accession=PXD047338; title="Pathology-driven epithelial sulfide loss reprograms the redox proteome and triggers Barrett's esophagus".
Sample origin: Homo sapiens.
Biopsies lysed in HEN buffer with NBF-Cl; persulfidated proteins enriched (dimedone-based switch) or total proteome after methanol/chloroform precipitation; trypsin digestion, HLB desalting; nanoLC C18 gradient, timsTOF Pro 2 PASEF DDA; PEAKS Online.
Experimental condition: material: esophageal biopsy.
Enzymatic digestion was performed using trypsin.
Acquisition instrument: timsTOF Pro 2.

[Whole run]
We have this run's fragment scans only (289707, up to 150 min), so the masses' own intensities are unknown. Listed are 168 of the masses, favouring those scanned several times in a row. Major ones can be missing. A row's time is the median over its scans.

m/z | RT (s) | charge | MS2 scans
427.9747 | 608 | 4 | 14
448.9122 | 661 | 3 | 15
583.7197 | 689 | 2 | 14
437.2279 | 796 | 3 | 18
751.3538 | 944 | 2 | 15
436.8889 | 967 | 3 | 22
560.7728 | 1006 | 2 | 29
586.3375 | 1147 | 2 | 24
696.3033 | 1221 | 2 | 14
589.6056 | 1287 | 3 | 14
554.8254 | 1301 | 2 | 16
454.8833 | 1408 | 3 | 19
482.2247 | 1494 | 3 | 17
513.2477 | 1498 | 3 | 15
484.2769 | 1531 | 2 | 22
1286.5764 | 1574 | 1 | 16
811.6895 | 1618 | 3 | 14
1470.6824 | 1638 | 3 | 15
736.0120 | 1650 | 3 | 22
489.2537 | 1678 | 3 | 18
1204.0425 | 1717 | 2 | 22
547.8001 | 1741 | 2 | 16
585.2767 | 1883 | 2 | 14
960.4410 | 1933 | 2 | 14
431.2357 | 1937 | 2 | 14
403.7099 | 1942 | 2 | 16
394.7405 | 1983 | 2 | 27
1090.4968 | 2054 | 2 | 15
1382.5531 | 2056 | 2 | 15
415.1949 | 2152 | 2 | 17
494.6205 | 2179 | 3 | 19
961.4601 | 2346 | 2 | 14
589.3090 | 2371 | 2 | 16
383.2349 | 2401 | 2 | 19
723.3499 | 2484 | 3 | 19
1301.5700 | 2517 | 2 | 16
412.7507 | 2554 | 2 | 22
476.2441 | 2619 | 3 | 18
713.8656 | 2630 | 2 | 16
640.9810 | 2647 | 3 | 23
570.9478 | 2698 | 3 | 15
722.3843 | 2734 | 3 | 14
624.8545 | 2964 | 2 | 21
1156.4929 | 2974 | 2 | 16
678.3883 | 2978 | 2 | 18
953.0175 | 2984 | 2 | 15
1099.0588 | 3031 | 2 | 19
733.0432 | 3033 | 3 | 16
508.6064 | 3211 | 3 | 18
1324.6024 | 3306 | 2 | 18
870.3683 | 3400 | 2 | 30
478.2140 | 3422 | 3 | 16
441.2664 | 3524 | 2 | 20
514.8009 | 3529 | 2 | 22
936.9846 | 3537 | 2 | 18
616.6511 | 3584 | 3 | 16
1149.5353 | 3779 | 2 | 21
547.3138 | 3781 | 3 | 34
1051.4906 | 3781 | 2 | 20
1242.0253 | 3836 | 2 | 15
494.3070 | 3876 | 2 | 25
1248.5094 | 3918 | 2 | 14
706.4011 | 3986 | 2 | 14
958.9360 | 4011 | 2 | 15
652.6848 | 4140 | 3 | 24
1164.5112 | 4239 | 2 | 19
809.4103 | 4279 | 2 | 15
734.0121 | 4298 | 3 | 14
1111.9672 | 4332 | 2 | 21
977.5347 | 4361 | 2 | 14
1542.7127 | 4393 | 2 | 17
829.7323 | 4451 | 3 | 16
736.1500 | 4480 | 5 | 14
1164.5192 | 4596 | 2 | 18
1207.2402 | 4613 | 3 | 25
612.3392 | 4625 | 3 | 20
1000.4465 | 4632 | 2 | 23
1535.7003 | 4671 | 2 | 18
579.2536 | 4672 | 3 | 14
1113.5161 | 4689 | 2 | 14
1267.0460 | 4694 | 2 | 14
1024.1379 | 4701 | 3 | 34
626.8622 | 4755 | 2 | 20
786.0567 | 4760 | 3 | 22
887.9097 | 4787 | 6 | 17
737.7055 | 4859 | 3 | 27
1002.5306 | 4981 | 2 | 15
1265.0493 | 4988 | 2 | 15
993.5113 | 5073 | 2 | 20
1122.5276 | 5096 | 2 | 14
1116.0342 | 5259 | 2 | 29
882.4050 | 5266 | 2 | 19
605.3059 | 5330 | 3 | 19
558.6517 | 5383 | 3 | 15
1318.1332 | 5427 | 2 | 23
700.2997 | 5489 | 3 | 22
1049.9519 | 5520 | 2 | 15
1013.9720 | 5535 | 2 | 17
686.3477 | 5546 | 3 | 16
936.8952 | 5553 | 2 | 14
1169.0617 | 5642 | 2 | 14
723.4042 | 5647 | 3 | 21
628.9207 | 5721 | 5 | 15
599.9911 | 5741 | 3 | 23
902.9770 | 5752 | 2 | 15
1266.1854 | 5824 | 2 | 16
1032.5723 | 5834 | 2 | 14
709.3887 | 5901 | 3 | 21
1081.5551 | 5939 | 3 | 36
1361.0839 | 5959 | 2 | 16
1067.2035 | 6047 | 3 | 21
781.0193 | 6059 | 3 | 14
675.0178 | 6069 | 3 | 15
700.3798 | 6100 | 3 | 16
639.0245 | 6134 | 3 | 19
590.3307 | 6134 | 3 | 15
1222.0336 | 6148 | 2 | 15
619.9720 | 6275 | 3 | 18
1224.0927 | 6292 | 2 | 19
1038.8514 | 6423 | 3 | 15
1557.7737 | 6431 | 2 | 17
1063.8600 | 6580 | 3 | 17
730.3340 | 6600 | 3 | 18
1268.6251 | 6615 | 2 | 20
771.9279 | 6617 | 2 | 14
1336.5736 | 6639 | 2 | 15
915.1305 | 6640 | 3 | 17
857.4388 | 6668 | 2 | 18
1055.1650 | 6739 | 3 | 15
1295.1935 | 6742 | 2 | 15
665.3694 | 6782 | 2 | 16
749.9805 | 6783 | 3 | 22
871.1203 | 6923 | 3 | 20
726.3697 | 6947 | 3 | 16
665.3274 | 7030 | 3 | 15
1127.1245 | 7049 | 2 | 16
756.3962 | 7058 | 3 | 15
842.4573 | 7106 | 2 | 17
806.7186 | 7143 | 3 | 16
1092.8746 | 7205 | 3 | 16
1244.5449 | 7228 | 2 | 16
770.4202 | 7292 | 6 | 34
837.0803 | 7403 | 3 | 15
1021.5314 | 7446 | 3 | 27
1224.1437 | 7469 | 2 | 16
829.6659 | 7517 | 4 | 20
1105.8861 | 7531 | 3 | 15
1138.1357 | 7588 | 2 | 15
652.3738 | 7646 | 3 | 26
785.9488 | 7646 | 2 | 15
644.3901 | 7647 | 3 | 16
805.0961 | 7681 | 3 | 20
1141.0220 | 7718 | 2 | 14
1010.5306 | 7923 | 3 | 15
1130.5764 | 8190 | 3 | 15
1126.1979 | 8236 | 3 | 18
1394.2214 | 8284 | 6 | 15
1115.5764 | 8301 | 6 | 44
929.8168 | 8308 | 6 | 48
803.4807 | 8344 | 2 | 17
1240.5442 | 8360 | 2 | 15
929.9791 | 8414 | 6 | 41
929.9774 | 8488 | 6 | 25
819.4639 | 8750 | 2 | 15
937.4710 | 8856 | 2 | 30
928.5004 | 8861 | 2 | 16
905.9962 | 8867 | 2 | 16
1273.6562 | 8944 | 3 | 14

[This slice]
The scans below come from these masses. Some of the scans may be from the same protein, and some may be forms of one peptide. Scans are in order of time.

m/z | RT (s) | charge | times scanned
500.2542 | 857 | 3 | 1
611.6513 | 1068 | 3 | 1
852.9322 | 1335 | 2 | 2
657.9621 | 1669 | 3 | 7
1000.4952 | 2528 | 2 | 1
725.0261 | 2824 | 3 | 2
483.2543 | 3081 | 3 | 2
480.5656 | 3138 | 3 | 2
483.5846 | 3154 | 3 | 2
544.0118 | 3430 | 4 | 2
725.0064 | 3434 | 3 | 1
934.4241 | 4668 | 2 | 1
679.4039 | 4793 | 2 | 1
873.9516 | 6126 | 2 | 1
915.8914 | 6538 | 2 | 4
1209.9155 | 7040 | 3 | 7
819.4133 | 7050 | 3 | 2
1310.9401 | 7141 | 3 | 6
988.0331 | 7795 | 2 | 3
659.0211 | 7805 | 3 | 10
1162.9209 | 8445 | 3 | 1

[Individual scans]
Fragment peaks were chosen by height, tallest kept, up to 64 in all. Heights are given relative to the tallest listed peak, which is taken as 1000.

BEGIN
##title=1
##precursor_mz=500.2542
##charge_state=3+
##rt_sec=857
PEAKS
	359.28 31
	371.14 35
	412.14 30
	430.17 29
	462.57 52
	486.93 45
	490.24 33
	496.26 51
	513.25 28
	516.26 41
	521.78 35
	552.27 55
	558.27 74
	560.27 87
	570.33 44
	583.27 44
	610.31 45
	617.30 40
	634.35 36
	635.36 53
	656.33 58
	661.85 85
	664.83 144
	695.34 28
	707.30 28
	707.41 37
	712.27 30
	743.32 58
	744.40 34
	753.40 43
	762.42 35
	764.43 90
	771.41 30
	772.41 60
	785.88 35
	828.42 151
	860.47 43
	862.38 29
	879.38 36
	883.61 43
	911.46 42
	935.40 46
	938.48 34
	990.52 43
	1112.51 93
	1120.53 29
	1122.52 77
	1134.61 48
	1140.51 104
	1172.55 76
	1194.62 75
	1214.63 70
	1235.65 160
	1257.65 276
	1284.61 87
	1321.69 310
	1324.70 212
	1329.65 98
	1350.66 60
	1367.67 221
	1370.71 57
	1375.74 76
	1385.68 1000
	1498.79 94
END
Assignments: 634.35: y5, 771.41: y6, 828.42: y7, 664.83: y11++, 1385.68: y12, 1140.51: b10, 764.43: y7-CH4SO, 656.33: y11-NH3++, 1367.67: y12-H2O, 1122.52: b10-H2O, 1112.51: a10
Ranking:
#1 LGEENKGHQM(ox)LVK	0.95
From: Calcium homeostasis endoplasmic reticulum protein (CHERP, Q8IWX8)

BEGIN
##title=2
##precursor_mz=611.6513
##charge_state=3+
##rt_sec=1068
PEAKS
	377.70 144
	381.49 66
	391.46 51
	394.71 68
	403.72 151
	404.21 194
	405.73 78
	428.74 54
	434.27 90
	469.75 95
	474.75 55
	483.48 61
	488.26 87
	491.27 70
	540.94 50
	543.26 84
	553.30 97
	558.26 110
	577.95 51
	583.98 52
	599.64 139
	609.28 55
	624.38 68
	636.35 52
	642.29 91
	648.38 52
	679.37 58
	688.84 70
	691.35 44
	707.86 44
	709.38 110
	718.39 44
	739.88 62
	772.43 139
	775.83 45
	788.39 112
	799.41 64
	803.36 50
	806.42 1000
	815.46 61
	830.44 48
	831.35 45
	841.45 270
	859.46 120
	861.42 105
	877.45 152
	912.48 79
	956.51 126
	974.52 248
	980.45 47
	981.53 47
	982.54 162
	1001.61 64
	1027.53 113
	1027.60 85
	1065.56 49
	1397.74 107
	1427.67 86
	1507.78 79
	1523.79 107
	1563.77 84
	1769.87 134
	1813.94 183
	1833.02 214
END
Assignments: 434.27: y4, 709.38: y7, 806.42: y8, 403.72: y8++, 877.45: y9, 974.52: y10, 772.43: b7, 859.46: b8, 956.51: b9, 1027.53: b10, 691.35: y7-H2O, 394.71: y8-H2O++, 377.70: b7-H2O++, 841.45: b8-H2O, 469.75: b9-H2O++
Ranking:
#1 KKEVDATSPAPSTSSTVK	0.90
From: Gamma-interferon-inducible protein 16 (IFI16, Q16666)

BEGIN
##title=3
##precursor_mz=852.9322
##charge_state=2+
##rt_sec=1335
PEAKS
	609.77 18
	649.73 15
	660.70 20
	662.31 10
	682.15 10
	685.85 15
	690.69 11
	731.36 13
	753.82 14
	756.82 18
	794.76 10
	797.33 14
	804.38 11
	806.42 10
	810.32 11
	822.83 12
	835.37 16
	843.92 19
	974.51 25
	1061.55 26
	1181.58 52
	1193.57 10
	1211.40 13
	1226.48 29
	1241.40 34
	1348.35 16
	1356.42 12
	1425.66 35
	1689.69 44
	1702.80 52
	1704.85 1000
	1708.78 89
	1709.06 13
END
Compared with scan 2, this peptide measures about 128.08 Da lighter. Shared peaks include scan 2's y8 and y10. Moved by the same mass: that scan's b8 to 731.36 (b7 here).
Assignments: 806.42: y8, 974.51: y10, 1061.55: y11, 731.36: b7, 843.92: precursor-H2O++, 1704.85: precursor
Ranking:
#1 KEVDATSPAPSTSSTVK	0.60
From: Gamma-interferon-inducible protein 16 (IFI16, Q16666), if the peptide is right

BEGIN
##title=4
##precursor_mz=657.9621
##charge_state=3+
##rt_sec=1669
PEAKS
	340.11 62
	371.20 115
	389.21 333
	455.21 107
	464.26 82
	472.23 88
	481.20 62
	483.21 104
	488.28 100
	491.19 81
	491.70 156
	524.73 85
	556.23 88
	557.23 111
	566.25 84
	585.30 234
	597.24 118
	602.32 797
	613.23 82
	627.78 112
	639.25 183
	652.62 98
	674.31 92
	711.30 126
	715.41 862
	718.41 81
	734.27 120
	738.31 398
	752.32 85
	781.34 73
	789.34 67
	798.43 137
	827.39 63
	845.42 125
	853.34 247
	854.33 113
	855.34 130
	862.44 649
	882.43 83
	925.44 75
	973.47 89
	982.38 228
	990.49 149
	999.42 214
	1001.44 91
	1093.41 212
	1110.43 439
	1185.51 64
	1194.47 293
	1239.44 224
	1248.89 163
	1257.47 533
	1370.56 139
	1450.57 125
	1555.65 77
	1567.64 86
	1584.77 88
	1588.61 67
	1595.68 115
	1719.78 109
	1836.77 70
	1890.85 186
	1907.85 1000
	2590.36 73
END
Assignments: 1257.47: y12, 1370.56: y13, 602.32: b5, 715.41: b6, 1719.78: b16
Ranking:
#1 DLYLPLSLDDSDSLGDSM(ox)	0.60
From: Neuronal migration protein doublecortin (DCX, O43602), if the peptide is right

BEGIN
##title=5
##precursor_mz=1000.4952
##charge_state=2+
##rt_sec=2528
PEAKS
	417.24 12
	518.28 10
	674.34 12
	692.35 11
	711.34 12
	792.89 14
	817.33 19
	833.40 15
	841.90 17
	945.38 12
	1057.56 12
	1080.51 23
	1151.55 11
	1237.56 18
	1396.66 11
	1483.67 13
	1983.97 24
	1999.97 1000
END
Assignments: 841.90: y17++, 692.35: b7, 674.34: y6-NH3, 833.40: y17-NH3++, 1999.97: precursor
Ranking:
#1 FGIVTSSAGTGTTEDTEAKK	0.60
From: SAP domain-containing ribonucleoprotein (SARNP, P82979), if the peptide is right

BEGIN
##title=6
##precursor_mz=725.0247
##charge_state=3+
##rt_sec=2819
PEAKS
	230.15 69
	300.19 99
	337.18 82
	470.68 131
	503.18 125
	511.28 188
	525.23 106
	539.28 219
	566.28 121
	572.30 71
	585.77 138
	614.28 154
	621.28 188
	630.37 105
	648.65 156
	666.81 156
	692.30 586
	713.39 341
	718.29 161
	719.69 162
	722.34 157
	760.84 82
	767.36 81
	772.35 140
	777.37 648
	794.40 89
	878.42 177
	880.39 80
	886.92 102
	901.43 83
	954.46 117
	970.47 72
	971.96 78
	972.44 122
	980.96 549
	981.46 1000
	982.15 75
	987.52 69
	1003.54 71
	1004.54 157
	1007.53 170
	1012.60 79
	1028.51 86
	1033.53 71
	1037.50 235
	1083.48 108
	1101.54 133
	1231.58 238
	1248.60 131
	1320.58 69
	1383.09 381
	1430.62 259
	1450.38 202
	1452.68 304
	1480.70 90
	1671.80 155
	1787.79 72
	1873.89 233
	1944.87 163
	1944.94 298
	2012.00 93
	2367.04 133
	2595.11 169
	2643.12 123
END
Assignments: 777.37: y6, 878.42: y7, 585.77: y9++, 772.35: y12++, 1671.80: y13, 886.92: y14++, 1873.89: y15, 980.96: y16++, 1037.50: y17++, 300.19: b3, 630.37: b6, 1003.54: b9, 971.96: y16-H2O++, 972.44: y16-NH3++, 1028.51: y17-H2O++, 503.18: PEM(ox)E internal, 981.46: y16++ isotope
Ranking:
#1 VLSTTKPFEYETPEM(ox)EKK	0.99
From: Gamma-interferon-inducible protein 16 (IFI16, Q16666)

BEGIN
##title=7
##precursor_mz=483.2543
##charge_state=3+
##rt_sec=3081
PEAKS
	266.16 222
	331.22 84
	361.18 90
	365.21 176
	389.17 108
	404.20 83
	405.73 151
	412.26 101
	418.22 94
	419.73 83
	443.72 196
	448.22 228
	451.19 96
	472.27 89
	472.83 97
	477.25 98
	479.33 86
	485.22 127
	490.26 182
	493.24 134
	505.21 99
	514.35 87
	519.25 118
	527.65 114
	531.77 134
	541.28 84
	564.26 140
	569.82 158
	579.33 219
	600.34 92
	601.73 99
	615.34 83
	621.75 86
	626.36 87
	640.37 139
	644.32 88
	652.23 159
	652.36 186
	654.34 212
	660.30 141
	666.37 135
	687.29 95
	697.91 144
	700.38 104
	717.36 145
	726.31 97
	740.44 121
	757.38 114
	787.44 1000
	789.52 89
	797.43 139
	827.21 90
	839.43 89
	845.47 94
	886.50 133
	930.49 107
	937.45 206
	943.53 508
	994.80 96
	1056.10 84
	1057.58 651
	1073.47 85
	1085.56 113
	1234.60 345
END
Assignments: 412.26: y3, 640.37: y5, 787.44: y6, 886.50: y7, 943.53: y8, 472.27: y8++, 1057.58: y9, 652.36: y11++, 569.82: y10-H2O++, 477.25: precursor-H2O+++, 361.18: FVN internal
Ranking:
#1 GSFVNGVFEVHKK	0.90
From: Gamma-interferon-inducible protein 16 (IFI16, Q16666)

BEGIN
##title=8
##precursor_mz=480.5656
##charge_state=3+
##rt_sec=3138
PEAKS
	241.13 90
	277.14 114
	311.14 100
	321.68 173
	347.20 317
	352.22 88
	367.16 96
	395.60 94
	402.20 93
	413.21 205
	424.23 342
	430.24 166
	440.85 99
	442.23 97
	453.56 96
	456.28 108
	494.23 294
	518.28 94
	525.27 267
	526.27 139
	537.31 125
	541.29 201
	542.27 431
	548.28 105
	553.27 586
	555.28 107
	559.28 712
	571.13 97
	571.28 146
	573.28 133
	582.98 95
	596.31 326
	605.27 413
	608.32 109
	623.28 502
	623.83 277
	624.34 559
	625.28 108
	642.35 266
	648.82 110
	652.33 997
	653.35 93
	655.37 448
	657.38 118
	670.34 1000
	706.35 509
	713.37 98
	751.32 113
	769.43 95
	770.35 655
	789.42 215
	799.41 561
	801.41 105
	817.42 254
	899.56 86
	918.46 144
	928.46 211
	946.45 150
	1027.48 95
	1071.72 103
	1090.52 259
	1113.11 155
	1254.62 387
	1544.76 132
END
Assignments: 347.20: y3, 494.23: y4, 623.28: y5, 770.35: y6, 442.23: b4, 571.28: b5, 670.34: b6, 817.42: b7, 946.45: b8, 430.24: y4-CH4SO, 559.28: y5-CH4SO, 605.27: y5-H2O, 706.35: y6-CH4SO, 424.23: b4-H2O, 553.27: b5-H2O, 277.14: b5-H2O++, 652.33: b6-H2O, 799.41: b7-H2O, 928.46: b8-H2O, 642.35: a6, 789.42: a7, 918.46: a8
Ranking:
#1 EGVREVFEM(ox)ATR	0.99
From: Rho-related GTP-binding protein RhoC (RHOC, P08134)

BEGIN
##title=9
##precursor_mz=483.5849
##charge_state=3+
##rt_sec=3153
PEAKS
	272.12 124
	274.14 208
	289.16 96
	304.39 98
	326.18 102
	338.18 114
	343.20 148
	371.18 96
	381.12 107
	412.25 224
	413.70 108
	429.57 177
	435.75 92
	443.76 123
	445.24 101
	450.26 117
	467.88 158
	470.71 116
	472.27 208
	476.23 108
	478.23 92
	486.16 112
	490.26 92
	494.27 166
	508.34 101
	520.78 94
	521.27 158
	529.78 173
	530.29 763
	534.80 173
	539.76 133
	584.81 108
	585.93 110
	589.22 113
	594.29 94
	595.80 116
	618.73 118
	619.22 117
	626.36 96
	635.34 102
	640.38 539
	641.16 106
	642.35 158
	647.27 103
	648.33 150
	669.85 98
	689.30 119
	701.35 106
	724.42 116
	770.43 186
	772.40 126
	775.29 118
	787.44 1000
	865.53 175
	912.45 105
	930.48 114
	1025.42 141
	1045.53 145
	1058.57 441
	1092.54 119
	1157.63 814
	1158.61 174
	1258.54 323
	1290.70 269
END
Compared with scan 7, the neutral mass is about 0.99 Da heavier. The peaks in common include that scan's y5, y6 and y8++. Moved by the same mass: that scan's y9 to 1058.57.
Assignments: 640.38: y5, 787.44: y6, 443.76: y7++, 472.27: y8++, 1058.57: y9, 529.78: y9++, 1157.63: y10, 520.78: y9-H2O++, 521.27: y9-NH3++
Ranking:
#1 GSFVN(deam)GVFEVHKK	0.99
From: Gamma-interferon-inducible protein 16 (IFI16, Q16666)

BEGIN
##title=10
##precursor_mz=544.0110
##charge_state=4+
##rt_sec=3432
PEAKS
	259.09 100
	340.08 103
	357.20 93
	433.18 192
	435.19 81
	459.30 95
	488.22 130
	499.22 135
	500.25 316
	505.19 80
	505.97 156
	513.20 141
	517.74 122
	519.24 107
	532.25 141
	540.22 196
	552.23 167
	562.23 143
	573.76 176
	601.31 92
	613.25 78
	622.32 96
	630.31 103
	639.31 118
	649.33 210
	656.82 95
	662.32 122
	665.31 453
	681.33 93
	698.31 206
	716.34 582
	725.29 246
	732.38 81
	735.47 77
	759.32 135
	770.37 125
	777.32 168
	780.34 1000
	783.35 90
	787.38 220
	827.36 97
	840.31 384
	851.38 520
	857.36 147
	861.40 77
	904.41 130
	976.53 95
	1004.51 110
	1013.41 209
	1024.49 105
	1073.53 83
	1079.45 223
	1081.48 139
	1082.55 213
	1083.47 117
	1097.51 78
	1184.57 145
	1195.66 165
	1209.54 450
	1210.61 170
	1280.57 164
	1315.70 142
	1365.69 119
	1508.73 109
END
Assignments: 552.23: y4, 665.31: y5, 780.34: y6, 851.38: y7, 433.18: b3, 562.23: b4, 725.29: b5, 840.31: b6, 1081.48: b8, 1209.54: b9, 601.31: y5-CH4SO, 1315.70: y11-H2O, 716.34: y12-NH3++, 904.41: b7-CH4SO, 505.19: DLM(ox)E internal
Ranking:
#1 M(ox)REEYDKIQIADLM(ox)EEK	0.99
From: Gamma-interferon-inducible protein 16 (IFI16, Q16666)

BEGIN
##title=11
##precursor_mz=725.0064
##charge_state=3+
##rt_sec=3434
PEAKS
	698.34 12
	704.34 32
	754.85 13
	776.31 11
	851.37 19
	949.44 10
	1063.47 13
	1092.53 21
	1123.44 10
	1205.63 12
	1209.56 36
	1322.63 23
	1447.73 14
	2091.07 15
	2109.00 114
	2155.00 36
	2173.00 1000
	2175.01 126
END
Assignments: 851.37: y7, 1092.53: y9, 1205.63: y10, 1209.56: b9, 1322.63: b10, 754.85: b12++, 949.44: b15++, 1063.47: b8-H2O, 2173.00: precursor
Ranking:
#1 M(ox)REEYDKIQIADLM(ox)EEK	0.90
From: Gamma-interferon-inducible protein 16 (IFI16, Q16666)

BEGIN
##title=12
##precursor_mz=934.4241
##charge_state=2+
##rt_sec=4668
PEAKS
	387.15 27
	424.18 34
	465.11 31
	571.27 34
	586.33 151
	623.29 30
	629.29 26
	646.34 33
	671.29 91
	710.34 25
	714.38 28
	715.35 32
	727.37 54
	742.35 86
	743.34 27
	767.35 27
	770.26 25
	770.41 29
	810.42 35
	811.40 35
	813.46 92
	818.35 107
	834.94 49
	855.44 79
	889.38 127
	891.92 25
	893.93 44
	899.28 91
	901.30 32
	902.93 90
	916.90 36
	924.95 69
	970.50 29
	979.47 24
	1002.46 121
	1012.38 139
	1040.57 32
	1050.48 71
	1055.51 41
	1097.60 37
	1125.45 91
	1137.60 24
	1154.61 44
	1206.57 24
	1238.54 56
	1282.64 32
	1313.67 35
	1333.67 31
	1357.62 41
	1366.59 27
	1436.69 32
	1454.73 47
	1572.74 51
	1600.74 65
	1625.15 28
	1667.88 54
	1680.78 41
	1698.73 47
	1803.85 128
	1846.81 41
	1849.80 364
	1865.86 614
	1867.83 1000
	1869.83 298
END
Assignments: 671.29: y5, 818.35: y6, 889.38: y7, 1002.46: y8, 1366.59: y11, 979.47: b9, 1050.48: b10
Ranking:
#1 TVGMLSNM(diox)IAFYDM(ox)AR	0.35
From: V-type proton ATPase catalytic subunit A (ATP6V1A, P38606), if the peptide is right

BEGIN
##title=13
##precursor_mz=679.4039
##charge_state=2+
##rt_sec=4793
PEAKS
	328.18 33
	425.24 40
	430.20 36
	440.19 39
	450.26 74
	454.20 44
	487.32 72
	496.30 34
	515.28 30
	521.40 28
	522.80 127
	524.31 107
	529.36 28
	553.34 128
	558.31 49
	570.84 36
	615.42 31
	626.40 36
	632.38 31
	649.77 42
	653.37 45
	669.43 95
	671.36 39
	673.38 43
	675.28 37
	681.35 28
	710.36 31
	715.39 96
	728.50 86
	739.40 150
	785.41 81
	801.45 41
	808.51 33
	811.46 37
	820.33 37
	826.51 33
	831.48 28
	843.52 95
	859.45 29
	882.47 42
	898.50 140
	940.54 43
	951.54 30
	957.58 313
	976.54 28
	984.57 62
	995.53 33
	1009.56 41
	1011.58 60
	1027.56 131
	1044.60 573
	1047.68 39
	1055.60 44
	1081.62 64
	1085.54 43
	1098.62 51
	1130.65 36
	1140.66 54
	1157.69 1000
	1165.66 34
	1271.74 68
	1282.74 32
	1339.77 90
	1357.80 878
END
Assignments: 487.32: y4, 615.42: y5, 728.50: y6, 843.52: y7, 957.58: y8, 1044.60: y9, 522.80: y9++, 1157.69: y10, 515.28: b5, 984.57: b9, 1098.62: b10, 826.51: y7-NH3, 940.54: y8-NH3, 1027.56: y9-NH3, 1140.66: y10-NH3, 570.84: y10-NH3++, 1357.80: precursor
Ranking:
#1 SLLSNDLKLNLK	0.99
From: Gamma-interferon-inducible protein 16 (IFI16, Q16666)

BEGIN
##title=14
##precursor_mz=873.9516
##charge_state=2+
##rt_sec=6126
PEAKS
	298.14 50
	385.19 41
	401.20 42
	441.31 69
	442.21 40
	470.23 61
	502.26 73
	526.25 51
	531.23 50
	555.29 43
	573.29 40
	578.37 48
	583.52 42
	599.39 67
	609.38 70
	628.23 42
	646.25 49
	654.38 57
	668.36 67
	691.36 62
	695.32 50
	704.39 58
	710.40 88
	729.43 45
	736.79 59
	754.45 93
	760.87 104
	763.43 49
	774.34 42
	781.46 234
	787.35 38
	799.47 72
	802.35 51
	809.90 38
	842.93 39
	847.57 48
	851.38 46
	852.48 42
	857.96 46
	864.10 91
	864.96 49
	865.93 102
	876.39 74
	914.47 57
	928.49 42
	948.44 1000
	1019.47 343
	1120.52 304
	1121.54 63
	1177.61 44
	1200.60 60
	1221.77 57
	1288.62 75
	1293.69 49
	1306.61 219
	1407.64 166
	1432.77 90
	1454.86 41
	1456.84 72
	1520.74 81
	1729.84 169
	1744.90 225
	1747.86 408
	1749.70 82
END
Assignments: 851.38: y8, 948.44: y9, 1019.47: y10, 1120.52: y11, 1306.61: y12, 1407.64: y13, 1520.74: y14, 760.87: y14++, 441.31: b4, 799.47: b7, 401.20: y4-NH3, 695.32: y13-H2O++, 609.38: b5-H2O, 781.46: b7-H2O, 864.96: precursor-H2O++, 502.26: LTWT internal, 646.25: PGDNFD internal
Ranking:
#1 IILTWTAPGDNFDVGK	0.90
From: Calcium-activated chloride channel regulator 4 (CLCA4, Q14CN2)

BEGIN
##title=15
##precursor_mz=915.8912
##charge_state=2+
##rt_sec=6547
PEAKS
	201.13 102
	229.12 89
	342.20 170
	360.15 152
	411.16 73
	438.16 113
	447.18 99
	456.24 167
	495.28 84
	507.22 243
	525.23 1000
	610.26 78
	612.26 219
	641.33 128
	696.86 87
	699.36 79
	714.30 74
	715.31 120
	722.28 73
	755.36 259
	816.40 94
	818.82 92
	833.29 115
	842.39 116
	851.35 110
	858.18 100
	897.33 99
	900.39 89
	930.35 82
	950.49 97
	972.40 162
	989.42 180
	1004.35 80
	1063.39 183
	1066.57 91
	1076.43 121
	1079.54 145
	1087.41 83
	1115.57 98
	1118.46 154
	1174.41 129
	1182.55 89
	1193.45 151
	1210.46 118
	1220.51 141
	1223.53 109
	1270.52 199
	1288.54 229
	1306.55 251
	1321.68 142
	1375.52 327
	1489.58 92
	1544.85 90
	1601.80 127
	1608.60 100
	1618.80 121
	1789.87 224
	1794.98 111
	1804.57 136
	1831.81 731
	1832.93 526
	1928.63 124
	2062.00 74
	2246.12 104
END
Assignments: 525.23: y4, 612.26: y5, 1076.43: y9, 1375.52: y12, 1489.58: y13, 229.12: b2, 342.20: b3, 456.24: b4, 755.36: b7, 842.39: b8, 989.42: b9, 1118.46: b10, 1306.55: b12, 507.22: y4-H2O, 972.40: b9-NH3, 1288.54: b12-H2O
Ranking:
#1 DILNPDSSM(ox)ETSPDFF	0.99
From: Gamma-interferon-inducible protein 16 (IFI16, Q16666)

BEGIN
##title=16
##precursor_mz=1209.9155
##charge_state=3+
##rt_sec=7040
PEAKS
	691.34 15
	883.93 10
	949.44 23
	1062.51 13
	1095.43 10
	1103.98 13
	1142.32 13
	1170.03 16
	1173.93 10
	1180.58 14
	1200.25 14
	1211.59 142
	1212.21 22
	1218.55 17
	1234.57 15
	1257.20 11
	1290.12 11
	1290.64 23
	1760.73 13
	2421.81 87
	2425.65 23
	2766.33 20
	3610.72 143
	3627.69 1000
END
Assignments: 949.44: y9, 1290.12: y25++, 2766.33: b27, 1760.73: b17-NH3
Ranking:
#1 ITGGSHFYVSDEAQNNGLIDAFGALTSGNTDLSQK	0.60
From: Calcium-activated chloride channel regulator 4 (CLCA4, Q14CN2), if the peptide is right

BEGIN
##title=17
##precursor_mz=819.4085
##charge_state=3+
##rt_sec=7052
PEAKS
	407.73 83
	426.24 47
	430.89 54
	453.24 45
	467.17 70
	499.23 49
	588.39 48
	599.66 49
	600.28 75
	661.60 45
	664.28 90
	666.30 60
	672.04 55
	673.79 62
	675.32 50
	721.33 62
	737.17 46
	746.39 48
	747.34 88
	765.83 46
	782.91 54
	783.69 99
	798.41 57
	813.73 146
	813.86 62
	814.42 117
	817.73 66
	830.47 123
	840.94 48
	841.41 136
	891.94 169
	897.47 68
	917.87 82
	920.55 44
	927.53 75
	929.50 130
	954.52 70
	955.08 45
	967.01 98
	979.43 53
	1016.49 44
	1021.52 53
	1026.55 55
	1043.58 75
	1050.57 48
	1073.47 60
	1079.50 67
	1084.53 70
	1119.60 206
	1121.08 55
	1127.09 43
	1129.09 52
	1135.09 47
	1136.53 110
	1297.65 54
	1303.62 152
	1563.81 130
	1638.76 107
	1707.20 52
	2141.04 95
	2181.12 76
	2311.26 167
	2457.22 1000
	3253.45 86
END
Assignments: 929.50: y8, 2181.12: y18, 1119.60: y19++, 664.28: b6, 600.28: b6-CH4SO, 1136.53: b10-NH3, 813.73: precursor-NH3+++
Ranking:
#1 M(ox)AGQM(ox)LLQTFFNIDQISPNKK	0.60
#2 NALWHTGNTPGQVRTLWHDPR	0.05
From: Caspase-4 (CASP4, P49662), if the peptide is right

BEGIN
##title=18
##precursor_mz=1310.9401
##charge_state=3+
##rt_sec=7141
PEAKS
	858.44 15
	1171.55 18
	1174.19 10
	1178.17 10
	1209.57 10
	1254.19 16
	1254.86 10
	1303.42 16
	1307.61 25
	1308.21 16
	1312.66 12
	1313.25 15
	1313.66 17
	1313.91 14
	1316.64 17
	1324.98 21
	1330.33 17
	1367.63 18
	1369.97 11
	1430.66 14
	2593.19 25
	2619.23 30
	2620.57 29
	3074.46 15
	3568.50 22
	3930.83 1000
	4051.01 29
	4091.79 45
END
Assignments: no ion series assigned
Ranking: no reliable match

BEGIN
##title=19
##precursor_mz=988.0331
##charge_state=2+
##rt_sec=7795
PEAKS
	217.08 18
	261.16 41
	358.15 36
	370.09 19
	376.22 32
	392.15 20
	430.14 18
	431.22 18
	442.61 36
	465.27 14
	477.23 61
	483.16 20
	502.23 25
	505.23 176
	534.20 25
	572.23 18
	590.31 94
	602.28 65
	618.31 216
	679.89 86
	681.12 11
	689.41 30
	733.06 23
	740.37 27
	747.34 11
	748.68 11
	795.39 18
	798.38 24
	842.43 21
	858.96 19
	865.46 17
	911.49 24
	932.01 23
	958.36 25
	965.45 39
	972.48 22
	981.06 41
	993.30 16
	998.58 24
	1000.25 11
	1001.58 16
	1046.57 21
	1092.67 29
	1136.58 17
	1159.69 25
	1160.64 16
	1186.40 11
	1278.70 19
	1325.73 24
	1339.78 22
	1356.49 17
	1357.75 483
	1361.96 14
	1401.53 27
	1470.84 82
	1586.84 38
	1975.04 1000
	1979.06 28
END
Assignments: 689.41: y6, 1046.57: y9, 1357.75: y12, 1470.84: y13, 261.16: b2, 505.23: b4, 618.31: b5, 911.49: b8-H2O, 477.23: a4, 590.31: a5, 1975.04: precursor
Ranking:
#1 IFEDIPTLEDLAETLKK	0.90
From: Gamma-interferon-inducible protein 16 (IFI16, Q16666)

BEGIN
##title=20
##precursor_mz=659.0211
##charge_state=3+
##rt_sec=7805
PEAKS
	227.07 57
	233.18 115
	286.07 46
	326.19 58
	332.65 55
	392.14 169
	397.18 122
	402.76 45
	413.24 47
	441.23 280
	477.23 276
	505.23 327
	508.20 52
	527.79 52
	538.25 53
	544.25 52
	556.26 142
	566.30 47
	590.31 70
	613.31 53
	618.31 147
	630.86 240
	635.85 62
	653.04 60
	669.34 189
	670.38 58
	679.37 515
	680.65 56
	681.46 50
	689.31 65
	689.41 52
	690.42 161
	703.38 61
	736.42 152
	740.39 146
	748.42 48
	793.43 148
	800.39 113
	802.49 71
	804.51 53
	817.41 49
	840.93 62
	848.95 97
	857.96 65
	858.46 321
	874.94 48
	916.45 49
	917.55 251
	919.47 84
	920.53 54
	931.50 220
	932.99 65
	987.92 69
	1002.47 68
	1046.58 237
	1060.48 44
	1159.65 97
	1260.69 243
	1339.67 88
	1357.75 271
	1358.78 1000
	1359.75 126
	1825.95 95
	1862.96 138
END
Same neutral mass as scan 19, in a different charge state and at about the same time. The peaks in common include scan 19's b4, b5, y6, y9 and y12.
Assignments: 689.41: y6, 802.49: y7, 1046.58: y9, 1159.65: y10, 1260.69: y11, 630.86: y11++, 1357.75: y12, 679.37: y12++, 793.43: y14++, 857.96: y15++, 931.50: y16++, 505.23: b4, 618.31: b5, 670.38: y12-H2O++, 848.95: y15-H2O++, 1339.67: b12-H2O, 477.23: a4, 441.23: PTLE internal, 556.26: PTLED internal, 669.34: PTLEDL internal
Ranking:
#1 IFEDIPTLEDLAETLKK	0.99
From: Gamma-interferon-inducible protein 16 (IFI16, Q16666)

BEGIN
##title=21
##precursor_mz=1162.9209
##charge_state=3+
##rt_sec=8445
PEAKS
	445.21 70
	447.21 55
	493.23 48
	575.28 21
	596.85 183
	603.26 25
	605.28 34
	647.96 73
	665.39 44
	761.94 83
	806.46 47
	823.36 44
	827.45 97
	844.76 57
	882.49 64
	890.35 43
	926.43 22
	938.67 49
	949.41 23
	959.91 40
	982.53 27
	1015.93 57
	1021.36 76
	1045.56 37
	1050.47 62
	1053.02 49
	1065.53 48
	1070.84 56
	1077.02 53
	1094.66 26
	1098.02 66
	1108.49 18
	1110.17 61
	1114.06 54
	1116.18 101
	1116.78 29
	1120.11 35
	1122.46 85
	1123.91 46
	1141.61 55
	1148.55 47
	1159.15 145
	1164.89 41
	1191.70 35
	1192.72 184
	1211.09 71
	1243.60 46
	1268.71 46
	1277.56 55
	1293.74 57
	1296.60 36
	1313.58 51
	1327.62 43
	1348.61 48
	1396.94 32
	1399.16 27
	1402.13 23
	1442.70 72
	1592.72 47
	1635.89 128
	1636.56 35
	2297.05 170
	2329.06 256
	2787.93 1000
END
Assignments: 1094.66: y10, 1191.70: y11, 1635.89: y15, 982.53: y18++, 1120.11: y20++, 603.26: b5, 926.43: b16++, 1098.02: b19++, 1148.55: b20++, 575.28: a5
Ranking:
#1 STWEVISNSEDFKNTIPM(ox)VTPPPPPVFSLLK	0.60
From: Calcium-activated chloride channel regulator 4 (CLCA4, Q14CN2), if the peptide is right

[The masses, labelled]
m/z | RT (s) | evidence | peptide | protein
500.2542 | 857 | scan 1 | LGEENKGHQM(ox)LVK | CHERP
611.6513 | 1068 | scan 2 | KKEVDATSPAPSTSSTVK | IFI16
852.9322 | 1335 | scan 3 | KEVDATSPAPSTSSTVK (uncertain) | IFI16, if the peptide is right
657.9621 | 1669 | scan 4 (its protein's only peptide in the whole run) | DLYLPLSLDDSDSLGDSM(ox) (uncertain) | DCX, if the peptide is right (rests on one peptide)
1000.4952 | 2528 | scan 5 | FGIVTSSAGTGTTEDTEAKK (uncertain) | SARNP, if the peptide is right
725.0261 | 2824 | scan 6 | VLSTTKPFEYETPEM(ox)EKK | IFI16
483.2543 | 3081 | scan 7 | GSFVNGVFEVHKK | IFI16
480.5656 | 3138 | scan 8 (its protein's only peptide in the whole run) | EGVREVFEM(ox)ATR | RHOC (rests on one peptide)
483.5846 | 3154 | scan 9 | GSFVN(deam)GVFEVHKK | IFI16
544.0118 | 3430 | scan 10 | M(ox)REEYDKIQIADLM(ox)EEK | IFI16
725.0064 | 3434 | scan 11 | M(ox)REEYDKIQIADLM(ox)EEK | IFI16
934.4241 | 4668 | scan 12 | TVGMLSNM(diox)IAFYDM(ox)AR (only a guess) | ATP6V1A, if the peptide is right
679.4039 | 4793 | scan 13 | SLLSNDLKLNLK | IFI16
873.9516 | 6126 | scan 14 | IILTWTAPGDNFDVGK | CLCA4
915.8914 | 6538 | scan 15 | DILNPDSSM(ox)ETSPDFF | IFI16
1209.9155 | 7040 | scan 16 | ITGGSHFYVSDEAQNNGLIDAFGALTSGNTDLSQK (uncertain) | CLCA4, if the peptide is right
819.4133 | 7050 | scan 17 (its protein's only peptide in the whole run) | M(ox)AGQM(ox)LLQTFFNIDQISPNKK (uncertain) | CASP4, if the peptide is right (rests on one peptide)
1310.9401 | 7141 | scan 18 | no label | -
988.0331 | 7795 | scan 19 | IFEDIPTLEDLAETLKK | IFI16
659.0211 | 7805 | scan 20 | IFEDIPTLEDLAETLKK | IFI16
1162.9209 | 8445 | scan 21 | STWEVISNSEDFKNTIPM(ox)VTPPPPPVFSLLK (uncertain) | CLCA4, if the peptide is right

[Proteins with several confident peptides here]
- Scans 2, 6, 7, 9, 10, 11, 13, 15, 19 and 20: 7 peptides of Gamma-interferon-inducible protein 16 (IFI16, Q16666). These scans cover residues 27-55, 68-84, 99-116, 209-226, 684-696 and 769-784 of its 785 residues. Scan 3 may belong here too.